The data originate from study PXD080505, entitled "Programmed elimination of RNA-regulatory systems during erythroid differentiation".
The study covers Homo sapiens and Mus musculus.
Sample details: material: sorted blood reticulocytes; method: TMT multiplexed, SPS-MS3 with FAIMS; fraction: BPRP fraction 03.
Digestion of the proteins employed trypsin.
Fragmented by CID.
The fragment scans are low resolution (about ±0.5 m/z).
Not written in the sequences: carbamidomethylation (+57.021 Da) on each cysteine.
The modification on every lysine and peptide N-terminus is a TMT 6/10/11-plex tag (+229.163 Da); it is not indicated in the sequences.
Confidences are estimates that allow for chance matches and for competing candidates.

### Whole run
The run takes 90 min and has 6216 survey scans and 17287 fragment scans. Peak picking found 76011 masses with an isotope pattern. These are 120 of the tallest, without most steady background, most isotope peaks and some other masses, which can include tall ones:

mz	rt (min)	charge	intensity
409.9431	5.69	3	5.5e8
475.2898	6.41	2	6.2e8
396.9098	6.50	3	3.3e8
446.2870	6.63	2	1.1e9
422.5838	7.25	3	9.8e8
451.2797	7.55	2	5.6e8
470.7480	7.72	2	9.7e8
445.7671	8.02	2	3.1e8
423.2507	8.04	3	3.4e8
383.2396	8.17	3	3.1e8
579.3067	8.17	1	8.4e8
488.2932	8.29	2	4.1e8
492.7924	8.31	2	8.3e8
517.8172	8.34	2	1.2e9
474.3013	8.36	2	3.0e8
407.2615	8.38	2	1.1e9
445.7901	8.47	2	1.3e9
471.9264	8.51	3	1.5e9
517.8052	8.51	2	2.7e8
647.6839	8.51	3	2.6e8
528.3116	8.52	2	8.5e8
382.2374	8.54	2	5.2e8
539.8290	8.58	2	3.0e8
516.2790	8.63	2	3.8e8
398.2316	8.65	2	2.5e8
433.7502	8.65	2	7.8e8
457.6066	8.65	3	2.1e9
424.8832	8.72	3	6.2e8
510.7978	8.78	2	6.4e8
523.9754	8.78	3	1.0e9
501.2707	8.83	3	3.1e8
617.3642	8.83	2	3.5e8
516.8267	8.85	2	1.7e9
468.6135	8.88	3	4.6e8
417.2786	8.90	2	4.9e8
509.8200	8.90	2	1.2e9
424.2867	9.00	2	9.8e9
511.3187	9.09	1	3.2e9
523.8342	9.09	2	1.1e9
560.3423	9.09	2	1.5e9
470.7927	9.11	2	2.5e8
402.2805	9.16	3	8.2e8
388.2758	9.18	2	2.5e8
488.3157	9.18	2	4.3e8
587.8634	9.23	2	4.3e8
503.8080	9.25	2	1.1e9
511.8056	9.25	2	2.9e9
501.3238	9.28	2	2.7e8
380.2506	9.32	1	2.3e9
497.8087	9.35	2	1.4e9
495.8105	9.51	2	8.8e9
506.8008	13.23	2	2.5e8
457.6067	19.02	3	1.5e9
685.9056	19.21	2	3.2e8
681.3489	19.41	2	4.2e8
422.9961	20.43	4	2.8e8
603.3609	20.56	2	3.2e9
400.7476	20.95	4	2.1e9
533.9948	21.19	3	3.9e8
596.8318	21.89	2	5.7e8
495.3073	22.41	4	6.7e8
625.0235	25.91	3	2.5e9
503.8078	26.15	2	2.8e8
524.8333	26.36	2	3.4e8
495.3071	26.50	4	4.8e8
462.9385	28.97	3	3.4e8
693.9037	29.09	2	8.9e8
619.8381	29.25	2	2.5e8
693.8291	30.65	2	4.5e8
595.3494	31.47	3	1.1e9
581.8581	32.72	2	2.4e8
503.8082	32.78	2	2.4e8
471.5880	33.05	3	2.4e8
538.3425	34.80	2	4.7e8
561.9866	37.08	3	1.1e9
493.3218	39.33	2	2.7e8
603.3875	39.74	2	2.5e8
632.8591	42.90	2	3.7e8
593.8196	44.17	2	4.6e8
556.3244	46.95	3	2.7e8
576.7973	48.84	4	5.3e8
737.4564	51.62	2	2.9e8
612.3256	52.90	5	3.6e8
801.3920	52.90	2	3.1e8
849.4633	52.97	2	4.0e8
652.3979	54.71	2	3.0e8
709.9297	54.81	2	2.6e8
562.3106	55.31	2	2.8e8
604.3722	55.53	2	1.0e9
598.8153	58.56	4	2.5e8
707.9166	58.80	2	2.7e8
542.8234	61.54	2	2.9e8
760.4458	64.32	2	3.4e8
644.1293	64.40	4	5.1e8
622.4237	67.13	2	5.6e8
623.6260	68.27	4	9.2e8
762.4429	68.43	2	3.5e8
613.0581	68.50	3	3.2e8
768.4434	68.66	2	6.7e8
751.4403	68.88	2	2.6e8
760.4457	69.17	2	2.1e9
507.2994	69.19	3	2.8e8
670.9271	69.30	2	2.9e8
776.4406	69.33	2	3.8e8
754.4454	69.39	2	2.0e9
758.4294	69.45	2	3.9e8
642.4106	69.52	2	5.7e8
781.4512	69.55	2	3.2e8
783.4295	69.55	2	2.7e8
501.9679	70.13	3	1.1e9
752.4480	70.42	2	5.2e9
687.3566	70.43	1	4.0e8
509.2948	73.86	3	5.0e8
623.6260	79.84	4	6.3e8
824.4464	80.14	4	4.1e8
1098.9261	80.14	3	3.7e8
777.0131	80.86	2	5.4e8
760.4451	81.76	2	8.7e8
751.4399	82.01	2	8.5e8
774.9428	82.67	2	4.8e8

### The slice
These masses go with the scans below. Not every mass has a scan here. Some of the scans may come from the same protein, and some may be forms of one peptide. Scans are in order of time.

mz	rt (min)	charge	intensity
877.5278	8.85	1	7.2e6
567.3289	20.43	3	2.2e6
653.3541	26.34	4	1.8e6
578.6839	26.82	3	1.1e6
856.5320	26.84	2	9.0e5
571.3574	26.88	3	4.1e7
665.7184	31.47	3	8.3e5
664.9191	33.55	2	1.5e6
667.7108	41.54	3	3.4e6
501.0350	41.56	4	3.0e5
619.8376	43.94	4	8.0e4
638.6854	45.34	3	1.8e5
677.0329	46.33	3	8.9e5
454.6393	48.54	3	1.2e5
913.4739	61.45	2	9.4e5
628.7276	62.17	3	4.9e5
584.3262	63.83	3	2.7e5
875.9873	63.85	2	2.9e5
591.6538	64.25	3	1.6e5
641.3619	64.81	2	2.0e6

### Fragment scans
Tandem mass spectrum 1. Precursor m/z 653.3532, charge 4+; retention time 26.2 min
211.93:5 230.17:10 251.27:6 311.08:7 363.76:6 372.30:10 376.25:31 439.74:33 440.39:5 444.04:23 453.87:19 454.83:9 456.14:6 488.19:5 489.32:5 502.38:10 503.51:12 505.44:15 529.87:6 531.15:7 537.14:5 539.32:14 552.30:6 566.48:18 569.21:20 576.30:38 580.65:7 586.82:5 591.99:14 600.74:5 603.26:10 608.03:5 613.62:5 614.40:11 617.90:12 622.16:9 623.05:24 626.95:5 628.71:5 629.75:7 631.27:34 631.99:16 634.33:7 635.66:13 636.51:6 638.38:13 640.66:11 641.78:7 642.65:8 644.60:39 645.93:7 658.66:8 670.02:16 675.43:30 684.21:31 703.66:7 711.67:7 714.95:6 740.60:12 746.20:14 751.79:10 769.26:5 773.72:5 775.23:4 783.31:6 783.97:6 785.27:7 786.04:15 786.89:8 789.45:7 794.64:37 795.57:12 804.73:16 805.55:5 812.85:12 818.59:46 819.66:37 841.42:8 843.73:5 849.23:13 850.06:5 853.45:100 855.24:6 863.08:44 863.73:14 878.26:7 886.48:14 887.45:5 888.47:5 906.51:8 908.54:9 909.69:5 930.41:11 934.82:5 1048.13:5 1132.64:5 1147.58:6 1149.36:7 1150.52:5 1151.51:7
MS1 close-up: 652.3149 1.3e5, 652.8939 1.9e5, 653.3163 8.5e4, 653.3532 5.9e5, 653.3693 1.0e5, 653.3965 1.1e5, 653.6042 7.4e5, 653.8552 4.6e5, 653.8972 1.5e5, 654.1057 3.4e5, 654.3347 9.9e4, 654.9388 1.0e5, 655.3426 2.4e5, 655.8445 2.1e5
Labelled peaks: no assignments
Leading candidate: unidentified

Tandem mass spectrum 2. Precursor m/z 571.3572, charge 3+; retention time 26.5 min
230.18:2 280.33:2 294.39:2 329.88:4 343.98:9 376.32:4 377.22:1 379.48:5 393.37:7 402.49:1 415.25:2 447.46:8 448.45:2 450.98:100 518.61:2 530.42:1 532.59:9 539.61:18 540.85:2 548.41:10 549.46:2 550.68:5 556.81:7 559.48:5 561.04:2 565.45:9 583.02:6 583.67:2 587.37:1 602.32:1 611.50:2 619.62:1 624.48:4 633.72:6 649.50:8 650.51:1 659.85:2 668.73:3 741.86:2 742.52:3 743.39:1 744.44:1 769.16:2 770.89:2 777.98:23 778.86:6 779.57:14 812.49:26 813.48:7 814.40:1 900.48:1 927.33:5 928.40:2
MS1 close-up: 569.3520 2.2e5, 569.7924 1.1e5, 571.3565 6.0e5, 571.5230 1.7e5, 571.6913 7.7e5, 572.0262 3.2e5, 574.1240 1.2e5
Labelled peaks:
343.98,b2++
376.32,y1+
377.22,y1+ iso1
393.37,b3++
447.46,y2+
448.45,y2+ iso1
450.98,b4++
532.59,b5++
548.41,y3+
549.46,y3+ iso1
559.48,a1+
565.45,p-H2O+++
583.02,b6++
624.48,b7-H2O++
633.72,b7++
649.50,y4+
650.51,y4+ iso1
812.49,y5+
813.48,y5+ iso1
Leading candidate: KVVDYTTAK
Confidence: high, 99%
Source protein: Ras-related protein Rab-1A (Rab1a, P62821)

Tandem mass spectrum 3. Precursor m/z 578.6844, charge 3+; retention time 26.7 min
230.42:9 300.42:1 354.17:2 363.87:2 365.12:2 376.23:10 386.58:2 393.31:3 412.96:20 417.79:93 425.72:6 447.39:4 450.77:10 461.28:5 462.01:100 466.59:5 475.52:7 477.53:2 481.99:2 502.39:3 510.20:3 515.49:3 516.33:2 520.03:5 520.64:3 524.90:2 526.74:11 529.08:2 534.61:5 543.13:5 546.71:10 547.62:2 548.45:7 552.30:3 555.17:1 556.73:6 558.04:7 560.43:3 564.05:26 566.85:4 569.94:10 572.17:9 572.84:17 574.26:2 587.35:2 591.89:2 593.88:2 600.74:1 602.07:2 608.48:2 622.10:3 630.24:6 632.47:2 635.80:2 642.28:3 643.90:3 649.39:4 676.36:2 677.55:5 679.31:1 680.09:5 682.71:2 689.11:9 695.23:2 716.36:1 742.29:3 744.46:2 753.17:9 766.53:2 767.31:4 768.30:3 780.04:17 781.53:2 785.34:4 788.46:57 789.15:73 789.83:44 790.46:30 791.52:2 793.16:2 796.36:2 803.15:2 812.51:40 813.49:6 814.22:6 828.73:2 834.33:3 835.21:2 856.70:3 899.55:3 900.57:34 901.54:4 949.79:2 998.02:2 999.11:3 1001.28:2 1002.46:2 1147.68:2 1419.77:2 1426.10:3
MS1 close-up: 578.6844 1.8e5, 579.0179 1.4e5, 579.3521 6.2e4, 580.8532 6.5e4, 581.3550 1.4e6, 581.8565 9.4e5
Labelled peaks: no assignments
Leading candidate: unknown

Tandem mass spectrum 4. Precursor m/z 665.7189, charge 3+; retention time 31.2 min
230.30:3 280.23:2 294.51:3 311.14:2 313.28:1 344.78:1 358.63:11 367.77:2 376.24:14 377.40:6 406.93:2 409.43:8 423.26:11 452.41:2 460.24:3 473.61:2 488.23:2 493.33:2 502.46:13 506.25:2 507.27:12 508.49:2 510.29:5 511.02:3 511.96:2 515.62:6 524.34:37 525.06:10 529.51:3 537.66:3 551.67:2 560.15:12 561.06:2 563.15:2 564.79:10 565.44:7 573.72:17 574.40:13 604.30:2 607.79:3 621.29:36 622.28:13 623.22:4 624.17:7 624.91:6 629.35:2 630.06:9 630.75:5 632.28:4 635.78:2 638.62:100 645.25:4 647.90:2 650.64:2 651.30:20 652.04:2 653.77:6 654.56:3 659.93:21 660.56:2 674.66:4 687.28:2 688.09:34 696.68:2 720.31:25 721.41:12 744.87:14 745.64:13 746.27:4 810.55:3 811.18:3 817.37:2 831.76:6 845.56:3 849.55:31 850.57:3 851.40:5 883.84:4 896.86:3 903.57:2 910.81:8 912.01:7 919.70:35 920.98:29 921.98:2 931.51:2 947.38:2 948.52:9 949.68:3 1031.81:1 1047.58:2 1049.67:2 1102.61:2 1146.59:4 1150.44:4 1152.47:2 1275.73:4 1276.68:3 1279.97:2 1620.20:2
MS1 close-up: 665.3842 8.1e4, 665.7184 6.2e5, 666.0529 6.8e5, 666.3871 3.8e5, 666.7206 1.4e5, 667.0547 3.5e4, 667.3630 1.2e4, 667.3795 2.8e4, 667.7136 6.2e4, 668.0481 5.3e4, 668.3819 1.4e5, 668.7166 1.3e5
Labelled peaks:
358.63,b2++
376.24,y1+
423.26,b3++
507.27,y2+
524.34,b5++
564.79,b6-H2O++
573.72,b6++
604.30,y3-NH3+
621.29,y3+
622.28,y3+ iso1
638.62,b7++
659.93,p-H2O+++
688.09,b8++
720.31,y4+
721.41,y4+ iso1
744.87,b9++
810.55,b10++
845.56,b3+
849.55,y5+
850.57,y5+ iso1
948.52,y6+
949.68,y6+ iso1
1047.58,b5+
1049.67,y7+
1146.59,b6+
1275.73,b7+
1276.68,b7+ iso1
Leading candidate: KEETTVEVNMK
Confidence: high, 99%
Source protein: ATP-dependent RNA helicase DHX29 (Dhx29, Q6PGC1)

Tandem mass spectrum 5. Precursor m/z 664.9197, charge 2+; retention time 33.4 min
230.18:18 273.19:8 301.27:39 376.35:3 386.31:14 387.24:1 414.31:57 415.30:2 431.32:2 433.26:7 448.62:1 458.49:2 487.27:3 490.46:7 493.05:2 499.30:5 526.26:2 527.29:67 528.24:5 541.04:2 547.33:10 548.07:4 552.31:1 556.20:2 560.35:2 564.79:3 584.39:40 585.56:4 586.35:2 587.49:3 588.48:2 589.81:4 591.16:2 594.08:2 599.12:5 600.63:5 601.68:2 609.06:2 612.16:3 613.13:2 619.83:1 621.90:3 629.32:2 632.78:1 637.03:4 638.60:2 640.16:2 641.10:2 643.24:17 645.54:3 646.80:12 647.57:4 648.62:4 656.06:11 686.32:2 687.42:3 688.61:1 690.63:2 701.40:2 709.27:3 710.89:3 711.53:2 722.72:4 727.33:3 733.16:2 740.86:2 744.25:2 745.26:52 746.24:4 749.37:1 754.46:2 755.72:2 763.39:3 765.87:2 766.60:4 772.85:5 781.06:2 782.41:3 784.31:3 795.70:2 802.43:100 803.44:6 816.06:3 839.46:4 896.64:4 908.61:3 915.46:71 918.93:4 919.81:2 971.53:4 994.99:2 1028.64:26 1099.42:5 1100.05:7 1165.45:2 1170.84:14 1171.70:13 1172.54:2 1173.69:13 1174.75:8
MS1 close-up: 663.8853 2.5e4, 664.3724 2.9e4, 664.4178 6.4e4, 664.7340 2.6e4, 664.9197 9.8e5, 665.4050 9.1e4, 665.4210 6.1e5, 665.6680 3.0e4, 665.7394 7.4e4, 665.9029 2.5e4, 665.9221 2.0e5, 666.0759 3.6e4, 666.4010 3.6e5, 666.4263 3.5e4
Labelled peaks:
273.19,a1+
301.27,b1+
376.35,y1+
386.31,a2+
414.31,b2+
433.26,y2+
499.30,a3+
527.29,b3+
528.24,b3+ iso1
547.33,y4+
584.39,b4+
585.56,b4+ iso1
656.06,p-H2O++
727.33,y6-H2O+
745.26,y6+
746.24,y6+ iso1
782.41,b6+
802.43,y7+
803.44,y7+ iso1
839.46,b7+
896.64,b8+
915.46,y8+
1028.64,y9+
Leading candidate: AILGPTGGGK
Confidence: high, 99%
Source protein: Broad substrate specificity ATP-binding cassette transporter ABCG2 (Abcg2, Q7TMS5)

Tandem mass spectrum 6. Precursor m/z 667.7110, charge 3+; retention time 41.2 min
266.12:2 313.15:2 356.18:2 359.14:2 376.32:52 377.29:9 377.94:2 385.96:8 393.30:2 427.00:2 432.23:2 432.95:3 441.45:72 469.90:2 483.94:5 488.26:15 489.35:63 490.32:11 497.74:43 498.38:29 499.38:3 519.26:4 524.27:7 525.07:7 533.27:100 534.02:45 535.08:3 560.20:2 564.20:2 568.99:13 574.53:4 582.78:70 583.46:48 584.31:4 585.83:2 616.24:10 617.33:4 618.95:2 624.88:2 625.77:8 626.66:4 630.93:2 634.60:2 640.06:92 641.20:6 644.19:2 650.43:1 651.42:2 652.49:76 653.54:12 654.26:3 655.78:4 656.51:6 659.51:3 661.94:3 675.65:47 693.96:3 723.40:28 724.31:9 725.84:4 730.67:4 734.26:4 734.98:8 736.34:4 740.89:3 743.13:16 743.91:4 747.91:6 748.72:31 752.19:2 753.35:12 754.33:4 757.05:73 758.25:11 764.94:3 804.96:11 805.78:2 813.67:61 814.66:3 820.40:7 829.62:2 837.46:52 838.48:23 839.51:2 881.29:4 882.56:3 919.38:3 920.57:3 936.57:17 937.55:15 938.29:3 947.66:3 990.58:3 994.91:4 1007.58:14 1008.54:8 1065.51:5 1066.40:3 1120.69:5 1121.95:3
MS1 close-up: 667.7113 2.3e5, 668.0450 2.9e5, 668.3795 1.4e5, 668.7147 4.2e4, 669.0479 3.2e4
Labelled peaks:
376.32,y1+
441.45,b5++
488.26,b2+
489.35,y2+
490.32,y2+ iso1
497.74,b6++
533.27,b7++
582.78,b8++
616.24,b3+
617.33,b3+ iso1
624.88,y9++
640.06,b9++
652.49,y3+
653.54,y3+ iso1
675.65,b10++
723.40,y4+
724.31,y4+ iso1
736.34,b4-NH3+
753.35,b4+
754.33,b4+ iso1
757.05,b11++
813.67,b12++
837.46,y5+
838.48,y5+ iso1
936.57,y6+
1007.58,y7+
1008.54,y7+ iso1
1065.51,b7+
1066.40,b7+ iso1
1120.69,y8+
Leading candidate: EEQHQLAVNAYLK
Confidence: high, 99%
Source protein: Eukaryotic translation initiation factor 3 subunit A (Eif3a, P23116)

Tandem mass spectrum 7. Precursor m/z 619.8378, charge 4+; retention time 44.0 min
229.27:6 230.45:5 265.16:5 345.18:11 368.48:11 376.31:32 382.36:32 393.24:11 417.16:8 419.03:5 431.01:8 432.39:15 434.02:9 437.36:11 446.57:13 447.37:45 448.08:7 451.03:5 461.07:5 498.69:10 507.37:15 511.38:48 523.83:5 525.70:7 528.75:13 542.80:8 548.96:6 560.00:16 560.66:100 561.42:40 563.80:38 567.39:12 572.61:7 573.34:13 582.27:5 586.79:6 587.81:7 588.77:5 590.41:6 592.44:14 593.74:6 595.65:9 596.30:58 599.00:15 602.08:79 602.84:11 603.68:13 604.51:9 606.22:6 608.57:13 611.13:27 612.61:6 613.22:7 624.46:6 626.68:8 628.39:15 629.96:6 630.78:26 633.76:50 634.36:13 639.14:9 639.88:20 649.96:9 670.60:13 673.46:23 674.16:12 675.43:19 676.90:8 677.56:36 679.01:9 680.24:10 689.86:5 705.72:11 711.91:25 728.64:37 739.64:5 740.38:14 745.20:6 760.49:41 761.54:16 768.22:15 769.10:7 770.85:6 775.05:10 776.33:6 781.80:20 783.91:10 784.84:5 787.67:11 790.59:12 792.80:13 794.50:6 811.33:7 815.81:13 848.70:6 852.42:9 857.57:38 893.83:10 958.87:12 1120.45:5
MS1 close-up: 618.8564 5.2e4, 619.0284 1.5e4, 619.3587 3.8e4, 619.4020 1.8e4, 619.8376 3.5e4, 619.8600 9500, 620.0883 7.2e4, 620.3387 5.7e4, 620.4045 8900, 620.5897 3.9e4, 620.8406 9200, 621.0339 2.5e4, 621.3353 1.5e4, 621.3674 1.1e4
Labelled peaks:
345.18,b1+
376.31,y1+
382.36,b5++
447.37,y2+
511.38,b7++
560.66,b8++
563.80,y8++
602.08,b14+++
673.46,y4+
677.56,b16+++
679.01,y10++
728.64,y11++
760.49,y5+
761.54,y5+ iso1
790.59,b12++
857.57,y13++
1120.45,b8+
Leading candidate: DSPPHEEVMVQTHSILAK
Confidence: high, 99%
Source protein: Cytosolic carboxypeptidase 1 (Agtpbp1, Q641K1)

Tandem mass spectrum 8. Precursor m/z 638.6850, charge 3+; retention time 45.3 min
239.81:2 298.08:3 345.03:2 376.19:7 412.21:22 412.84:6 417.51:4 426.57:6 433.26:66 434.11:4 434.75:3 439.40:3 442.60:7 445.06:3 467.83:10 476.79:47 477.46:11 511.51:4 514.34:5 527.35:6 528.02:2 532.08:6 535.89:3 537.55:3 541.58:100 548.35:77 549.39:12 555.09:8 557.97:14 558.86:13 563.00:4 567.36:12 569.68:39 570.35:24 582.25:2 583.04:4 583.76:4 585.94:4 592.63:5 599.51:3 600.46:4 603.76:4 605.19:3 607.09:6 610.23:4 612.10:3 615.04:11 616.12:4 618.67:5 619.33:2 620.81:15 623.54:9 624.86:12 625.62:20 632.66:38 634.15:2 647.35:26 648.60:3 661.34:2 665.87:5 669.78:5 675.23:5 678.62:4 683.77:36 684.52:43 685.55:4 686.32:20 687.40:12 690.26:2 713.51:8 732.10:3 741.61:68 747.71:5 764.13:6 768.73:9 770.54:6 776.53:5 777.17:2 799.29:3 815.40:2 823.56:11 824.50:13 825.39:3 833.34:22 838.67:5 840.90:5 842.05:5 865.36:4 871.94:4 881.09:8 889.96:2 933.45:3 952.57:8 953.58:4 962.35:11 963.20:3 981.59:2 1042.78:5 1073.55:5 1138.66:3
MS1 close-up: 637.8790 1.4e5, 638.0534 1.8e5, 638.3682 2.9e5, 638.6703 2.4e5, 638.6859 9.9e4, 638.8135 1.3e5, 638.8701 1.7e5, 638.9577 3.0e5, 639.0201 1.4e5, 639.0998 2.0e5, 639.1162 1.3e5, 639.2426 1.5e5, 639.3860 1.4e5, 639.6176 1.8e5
Labelled peaks:
376.19,y1+
412.21,b5++
433.26,y2+
434.11,y2+ iso1
467.83,b6-H2O++
476.79,b6++
527.35,a3+
541.58,b7++
548.35,y3+
549.39,y3+ iso1
569.68,b8++
615.04,y9++
632.66,p-H2O+++
647.35,y4+
683.77,b10++
686.32,b4+
687.40,b4+ iso1
741.61,b11++
823.56,b5+
833.34,y6+
952.57,b6+
953.58,b6+ iso1
962.35,y7+
963.20,y7+ iso1
1138.66,b8+
Leading candidate: LVIMHEEGEVDGK
Confidence: high, 99%
Source protein: Vinculin (Vcl, Q64727)

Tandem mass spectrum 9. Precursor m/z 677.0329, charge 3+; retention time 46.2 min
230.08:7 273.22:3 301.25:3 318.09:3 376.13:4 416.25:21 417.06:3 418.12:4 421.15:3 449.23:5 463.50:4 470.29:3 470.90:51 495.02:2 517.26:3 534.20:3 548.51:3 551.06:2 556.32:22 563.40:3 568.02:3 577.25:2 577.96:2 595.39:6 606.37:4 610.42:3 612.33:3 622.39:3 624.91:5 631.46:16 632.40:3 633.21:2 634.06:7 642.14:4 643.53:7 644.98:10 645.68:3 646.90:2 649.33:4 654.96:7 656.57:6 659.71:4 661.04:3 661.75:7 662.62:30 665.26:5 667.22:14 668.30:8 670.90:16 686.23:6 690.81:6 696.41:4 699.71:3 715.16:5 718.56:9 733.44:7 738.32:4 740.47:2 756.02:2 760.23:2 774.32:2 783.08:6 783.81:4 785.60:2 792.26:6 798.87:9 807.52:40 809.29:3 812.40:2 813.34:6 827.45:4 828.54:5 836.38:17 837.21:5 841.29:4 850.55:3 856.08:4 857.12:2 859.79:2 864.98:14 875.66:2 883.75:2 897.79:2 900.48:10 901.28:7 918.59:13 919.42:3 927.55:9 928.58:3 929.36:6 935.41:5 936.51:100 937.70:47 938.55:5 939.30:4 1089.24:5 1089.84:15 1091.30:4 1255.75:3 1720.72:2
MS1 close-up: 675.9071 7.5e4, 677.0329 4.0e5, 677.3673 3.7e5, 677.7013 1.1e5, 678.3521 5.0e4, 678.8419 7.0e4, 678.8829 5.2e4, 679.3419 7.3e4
Labelled peaks: no assignments
Leading candidate: unassigned

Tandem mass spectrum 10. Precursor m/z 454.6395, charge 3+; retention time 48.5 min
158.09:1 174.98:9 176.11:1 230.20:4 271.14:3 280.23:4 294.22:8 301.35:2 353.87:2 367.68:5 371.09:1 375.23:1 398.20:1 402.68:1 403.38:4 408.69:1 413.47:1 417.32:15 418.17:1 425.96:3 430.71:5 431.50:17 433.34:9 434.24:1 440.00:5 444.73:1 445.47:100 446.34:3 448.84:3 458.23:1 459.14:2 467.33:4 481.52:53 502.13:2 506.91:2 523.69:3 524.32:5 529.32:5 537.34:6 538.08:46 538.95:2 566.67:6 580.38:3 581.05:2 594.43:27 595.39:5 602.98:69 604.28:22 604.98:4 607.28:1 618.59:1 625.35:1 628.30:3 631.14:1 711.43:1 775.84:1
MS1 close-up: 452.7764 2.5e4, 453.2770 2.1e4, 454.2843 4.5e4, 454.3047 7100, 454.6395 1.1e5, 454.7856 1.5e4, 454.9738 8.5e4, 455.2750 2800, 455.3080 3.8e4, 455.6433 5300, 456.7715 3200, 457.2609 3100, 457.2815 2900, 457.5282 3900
Labelled peaks:
174.98,y1+
271.14,y2-NH3+
294.22,b1++
417.32,b3++
448.84,p-H2O+++
481.52,b4++
529.32,y4+
538.08,b5++
594.43,b6++
628.30,y5+
Leading candidate: KFVQILR
Confidence: high, 99%
Source protein: Mitochondrial protein C2orf69 homolog (Q9D9H8)

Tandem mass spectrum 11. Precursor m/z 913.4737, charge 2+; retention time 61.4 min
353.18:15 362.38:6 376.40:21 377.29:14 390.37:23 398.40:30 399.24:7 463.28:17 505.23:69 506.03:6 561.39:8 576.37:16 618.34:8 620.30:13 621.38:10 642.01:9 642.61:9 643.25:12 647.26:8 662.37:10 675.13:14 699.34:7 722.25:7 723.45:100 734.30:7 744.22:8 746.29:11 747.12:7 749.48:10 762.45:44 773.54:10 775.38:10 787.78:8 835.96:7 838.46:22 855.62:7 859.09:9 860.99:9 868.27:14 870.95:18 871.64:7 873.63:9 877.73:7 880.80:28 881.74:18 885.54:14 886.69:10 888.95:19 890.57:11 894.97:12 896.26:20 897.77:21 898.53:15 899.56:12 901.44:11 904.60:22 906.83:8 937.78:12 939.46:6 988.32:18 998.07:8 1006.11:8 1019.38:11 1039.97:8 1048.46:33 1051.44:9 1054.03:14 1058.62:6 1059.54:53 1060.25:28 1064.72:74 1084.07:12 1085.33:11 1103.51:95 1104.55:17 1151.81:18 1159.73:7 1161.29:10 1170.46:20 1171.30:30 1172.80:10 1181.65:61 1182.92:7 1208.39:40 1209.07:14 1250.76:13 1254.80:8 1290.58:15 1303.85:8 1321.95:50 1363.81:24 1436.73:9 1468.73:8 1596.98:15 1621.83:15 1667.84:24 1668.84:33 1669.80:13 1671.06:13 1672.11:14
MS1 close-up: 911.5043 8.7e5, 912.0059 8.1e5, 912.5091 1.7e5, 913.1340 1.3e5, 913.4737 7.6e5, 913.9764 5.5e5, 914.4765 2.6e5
Labelled peaks:
362.38,a1+
376.40,y1+
390.37,b1+
463.28,y2+
505.23,b2+
506.03,b2+ iso1
576.37,y3+
618.34,b3+
647.26,a4+
723.45,y4+
734.30,a5+
762.45,b5+
838.46,y5+
904.60,p-H2O++
1064.72,y7+
1103.51,b8+
1104.55,b8+ iso1
1151.81,y8+
1208.39,y9+
1250.76,b9+
1303.85,y10-H2O+
1321.95,y10+
1363.81,b10+
1436.73,y11+
Leading candidate: CDLGSPEDFLSK
Confidence: high, 99%
Source protein: ATP-dependent RNA helicase DHX29 (Dhx29, Q6PGC1)

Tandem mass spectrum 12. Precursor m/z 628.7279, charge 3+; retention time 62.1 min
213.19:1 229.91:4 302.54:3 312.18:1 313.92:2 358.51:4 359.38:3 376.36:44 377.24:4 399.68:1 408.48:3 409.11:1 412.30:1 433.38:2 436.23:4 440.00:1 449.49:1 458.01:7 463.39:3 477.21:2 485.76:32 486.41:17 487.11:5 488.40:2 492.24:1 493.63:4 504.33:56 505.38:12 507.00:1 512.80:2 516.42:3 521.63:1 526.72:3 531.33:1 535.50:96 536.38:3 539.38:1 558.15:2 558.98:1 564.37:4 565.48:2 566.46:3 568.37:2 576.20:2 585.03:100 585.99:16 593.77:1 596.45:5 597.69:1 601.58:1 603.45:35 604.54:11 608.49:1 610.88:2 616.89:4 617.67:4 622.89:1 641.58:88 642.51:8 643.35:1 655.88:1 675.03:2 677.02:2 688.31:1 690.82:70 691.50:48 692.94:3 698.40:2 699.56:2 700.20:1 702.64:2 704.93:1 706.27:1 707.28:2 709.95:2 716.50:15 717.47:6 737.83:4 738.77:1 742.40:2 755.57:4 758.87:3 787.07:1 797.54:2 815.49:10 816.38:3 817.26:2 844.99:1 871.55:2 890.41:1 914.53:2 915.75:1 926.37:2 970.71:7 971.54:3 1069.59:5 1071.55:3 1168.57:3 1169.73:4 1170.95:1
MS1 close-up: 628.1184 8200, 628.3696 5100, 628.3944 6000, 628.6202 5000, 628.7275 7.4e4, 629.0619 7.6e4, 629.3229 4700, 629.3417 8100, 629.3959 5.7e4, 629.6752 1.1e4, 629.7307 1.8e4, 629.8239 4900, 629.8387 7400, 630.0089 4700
Labelled peaks:
376.36,y1+
377.24,y1+ iso1
436.23,b6++
458.01,y6++
485.76,b7++
504.33,y2+
505.38,y2+ iso1
535.50,b8++
564.37,y8++
585.03,b9++
603.45,y3+
604.54,y3+ iso1
641.58,b10++
690.82,b11++
716.50,y4+
717.47,y4+ iso1
815.49,y5+
816.38,y5+ iso1
970.71,b7+
971.54,b7+ iso1
1069.59,b8+
Leading candidate: ITNAQNVVVIVQK
Confidence: high, 99%
Source protein: AP-4 complex subunit epsilon-1 (Ap4e1, Q80V94)

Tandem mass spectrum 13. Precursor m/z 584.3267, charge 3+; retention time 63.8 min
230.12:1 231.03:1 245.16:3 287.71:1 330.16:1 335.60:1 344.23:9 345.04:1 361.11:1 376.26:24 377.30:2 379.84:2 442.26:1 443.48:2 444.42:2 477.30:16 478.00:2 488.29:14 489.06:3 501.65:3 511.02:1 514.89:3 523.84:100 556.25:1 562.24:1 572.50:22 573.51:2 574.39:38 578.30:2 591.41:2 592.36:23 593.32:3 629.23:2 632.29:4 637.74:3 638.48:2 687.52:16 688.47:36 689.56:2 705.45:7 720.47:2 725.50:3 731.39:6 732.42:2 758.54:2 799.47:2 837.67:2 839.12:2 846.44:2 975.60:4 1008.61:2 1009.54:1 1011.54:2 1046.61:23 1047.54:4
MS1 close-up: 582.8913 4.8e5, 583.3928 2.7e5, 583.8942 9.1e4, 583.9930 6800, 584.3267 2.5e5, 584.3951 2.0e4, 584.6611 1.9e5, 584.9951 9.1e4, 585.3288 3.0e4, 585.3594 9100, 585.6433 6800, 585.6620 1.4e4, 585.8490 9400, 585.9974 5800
Labelled peaks:
376.26,y1+
377.30,y1+ iso1
477.30,y2+
488.29,b7++
514.89,b8-H2O++
523.84,b8++
574.39,y3-H2O+
578.30,p-H2O+++
592.36,y3+
593.32,y3+ iso1
632.29,b4+
637.74,b10++
687.52,y4-H2O+ or y11-NH3++
688.47,b11++
705.45,y4+
731.39,b5+
732.42,b5+ iso1
846.44,b6+
975.60,b7+
1046.61,b8+
1047.54,b8+ iso1
Leading candidate: MTGLVDEAIDTK
Confidence: high, 99%
Source protein: Vinculin (Vcl, Q64727)

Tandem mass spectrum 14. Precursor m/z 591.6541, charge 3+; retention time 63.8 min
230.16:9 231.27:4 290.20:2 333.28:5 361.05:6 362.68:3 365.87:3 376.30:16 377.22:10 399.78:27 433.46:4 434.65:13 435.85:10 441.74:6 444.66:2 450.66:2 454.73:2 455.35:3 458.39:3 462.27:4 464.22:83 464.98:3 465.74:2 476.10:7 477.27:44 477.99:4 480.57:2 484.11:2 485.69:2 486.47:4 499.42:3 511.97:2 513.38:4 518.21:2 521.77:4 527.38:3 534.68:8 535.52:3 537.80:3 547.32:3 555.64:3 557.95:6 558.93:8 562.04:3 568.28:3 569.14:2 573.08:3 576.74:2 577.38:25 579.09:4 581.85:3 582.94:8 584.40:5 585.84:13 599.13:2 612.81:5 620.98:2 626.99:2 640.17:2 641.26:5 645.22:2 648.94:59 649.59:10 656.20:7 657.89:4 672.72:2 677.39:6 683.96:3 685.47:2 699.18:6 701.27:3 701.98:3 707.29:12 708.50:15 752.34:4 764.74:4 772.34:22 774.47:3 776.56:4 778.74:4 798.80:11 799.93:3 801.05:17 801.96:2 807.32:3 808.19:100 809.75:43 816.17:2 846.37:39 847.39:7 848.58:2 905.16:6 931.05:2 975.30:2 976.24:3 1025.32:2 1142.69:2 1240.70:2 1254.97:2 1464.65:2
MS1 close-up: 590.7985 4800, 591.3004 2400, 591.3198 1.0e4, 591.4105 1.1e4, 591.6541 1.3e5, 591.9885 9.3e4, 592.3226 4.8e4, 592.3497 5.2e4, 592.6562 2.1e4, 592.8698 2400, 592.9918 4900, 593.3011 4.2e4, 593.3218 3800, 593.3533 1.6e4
Against scan 13, this peptide measures about 21.98 Da heavier. Shared peaks include scan 13's b6+, y1+ and y2+. Moved by the same mass, divided by the ion's charge: that scan's b10++ to 648.94.
Labelled peaks:
333.28,a1+
361.05,b1+
376.30,y1+
399.78,y5++
462.27,b2+
464.22,y6++
477.27,y2+
521.77,y7++
585.84,p-H2O+++
648.94,b10++
707.29,y11++
846.37,b6+
847.39,b6+ iso1
Leading candidate: MTGLVDEAIDTK with a sodium ion in place of a proton (+21.982 Da) (unlocalised)
Confidence: fairly high, 90%
Source protein: Vinculin (Vcl, Q64727)

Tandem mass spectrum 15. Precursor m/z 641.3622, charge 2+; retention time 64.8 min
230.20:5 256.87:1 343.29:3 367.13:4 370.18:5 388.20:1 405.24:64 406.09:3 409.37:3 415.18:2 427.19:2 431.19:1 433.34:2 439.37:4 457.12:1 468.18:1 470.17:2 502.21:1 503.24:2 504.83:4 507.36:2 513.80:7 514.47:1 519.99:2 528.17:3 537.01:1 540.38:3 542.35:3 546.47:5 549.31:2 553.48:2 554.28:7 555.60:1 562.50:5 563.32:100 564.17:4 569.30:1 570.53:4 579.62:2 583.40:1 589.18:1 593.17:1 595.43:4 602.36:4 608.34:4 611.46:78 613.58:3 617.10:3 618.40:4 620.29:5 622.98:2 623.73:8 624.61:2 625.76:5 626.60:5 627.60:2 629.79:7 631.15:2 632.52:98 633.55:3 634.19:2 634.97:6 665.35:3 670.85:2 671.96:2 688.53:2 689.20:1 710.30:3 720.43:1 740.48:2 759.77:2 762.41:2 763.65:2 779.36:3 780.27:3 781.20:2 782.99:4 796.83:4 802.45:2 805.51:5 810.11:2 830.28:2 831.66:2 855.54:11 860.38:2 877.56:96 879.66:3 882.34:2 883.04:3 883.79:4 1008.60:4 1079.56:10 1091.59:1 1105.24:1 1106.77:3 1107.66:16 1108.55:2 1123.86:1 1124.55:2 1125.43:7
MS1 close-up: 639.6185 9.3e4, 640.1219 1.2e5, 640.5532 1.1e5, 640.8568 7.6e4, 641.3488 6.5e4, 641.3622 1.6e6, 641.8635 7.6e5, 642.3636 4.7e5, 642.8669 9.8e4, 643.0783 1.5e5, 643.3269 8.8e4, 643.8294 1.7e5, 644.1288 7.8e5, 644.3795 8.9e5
Labelled peaks:
343.29,b1+
405.24,y3+
406.09,y3+ iso1
542.35,y4+
632.52,p-H2O++
877.56,b6+
1008.60,b7+
1107.66,b8+
1108.55,b8+ iso1
Leading candidate: IGLINDMVR plus a sodium ion in place of a proton (+21.982 Da), site not determined
Confidence: fairly high, 90%
Source protein: Eukaryotic translation initiation factor 3 subunit A (Eif3a, P23116)

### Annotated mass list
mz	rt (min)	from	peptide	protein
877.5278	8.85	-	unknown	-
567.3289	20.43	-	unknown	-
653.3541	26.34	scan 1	unknown	-
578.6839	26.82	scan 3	unknown	-
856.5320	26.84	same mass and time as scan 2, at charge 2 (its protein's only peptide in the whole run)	KVVDYTTAK	Rab1a (rests on one peptide)
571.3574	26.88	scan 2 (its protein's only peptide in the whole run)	KVVDYTTAK	Rab1a (rests on one peptide)
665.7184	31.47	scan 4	KEETTVEVNMK	Dhx29
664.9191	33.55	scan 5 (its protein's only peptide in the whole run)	AILGPTGGGK	Abcg2 (rests on one peptide)
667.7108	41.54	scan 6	EEQHQLAVNAYLK	Eif3a
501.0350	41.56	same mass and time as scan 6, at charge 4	EEQHQLAVNAYLK	Eif3a
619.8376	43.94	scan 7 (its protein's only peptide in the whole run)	DSPPHEEVMVQTHSILAK	Agtpbp1 (rests on one peptide)
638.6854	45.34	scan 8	LVIMHEEGEVDGK	Vcl
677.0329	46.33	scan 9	unknown	-
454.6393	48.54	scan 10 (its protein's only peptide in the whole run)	KFVQILR	Mitochondrial protein C2orf69 homolog (Q9D9H8) (rests on one peptide)
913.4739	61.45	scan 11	CDLGSPEDFLSK	Dhx29
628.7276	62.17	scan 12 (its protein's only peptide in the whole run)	ITNAQNVVVIVQK	Ap4e1 (rests on one peptide)
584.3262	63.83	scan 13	MTGLVDEAIDTK	Vcl
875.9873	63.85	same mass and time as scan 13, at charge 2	MTGLVDEAIDTK	Vcl
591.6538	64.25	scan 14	MTGLVDEAIDTK + a sodium ion in place of a proton (+21.982 Da) (site open)	Vcl
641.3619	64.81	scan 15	IGLINDMVR, carrying a sodium ion in place of a proton (+21.982 Da) at an undetermined site	Eif3a

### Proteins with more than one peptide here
- Scans 4 and 11: 2 peptides of ATP-dependent RNA helicase DHX29 (Dhx29, Q6PGC1). These scans cover residues 218-228 and 1024-1035 of its 1365 residues.
- Scans 6 and 15: 2 peptides of Eukaryotic translation initiation factor 3 subunit A (Eif3a, P23116). These scans cover residues 368-376 and 547-559 of its 1344 residues.
- Scans 8, 13 and 14: 2 peptides of Vinculin (Vcl, Q64727). These scans cover residues 23-35 and 709-720 of its 1066 residues.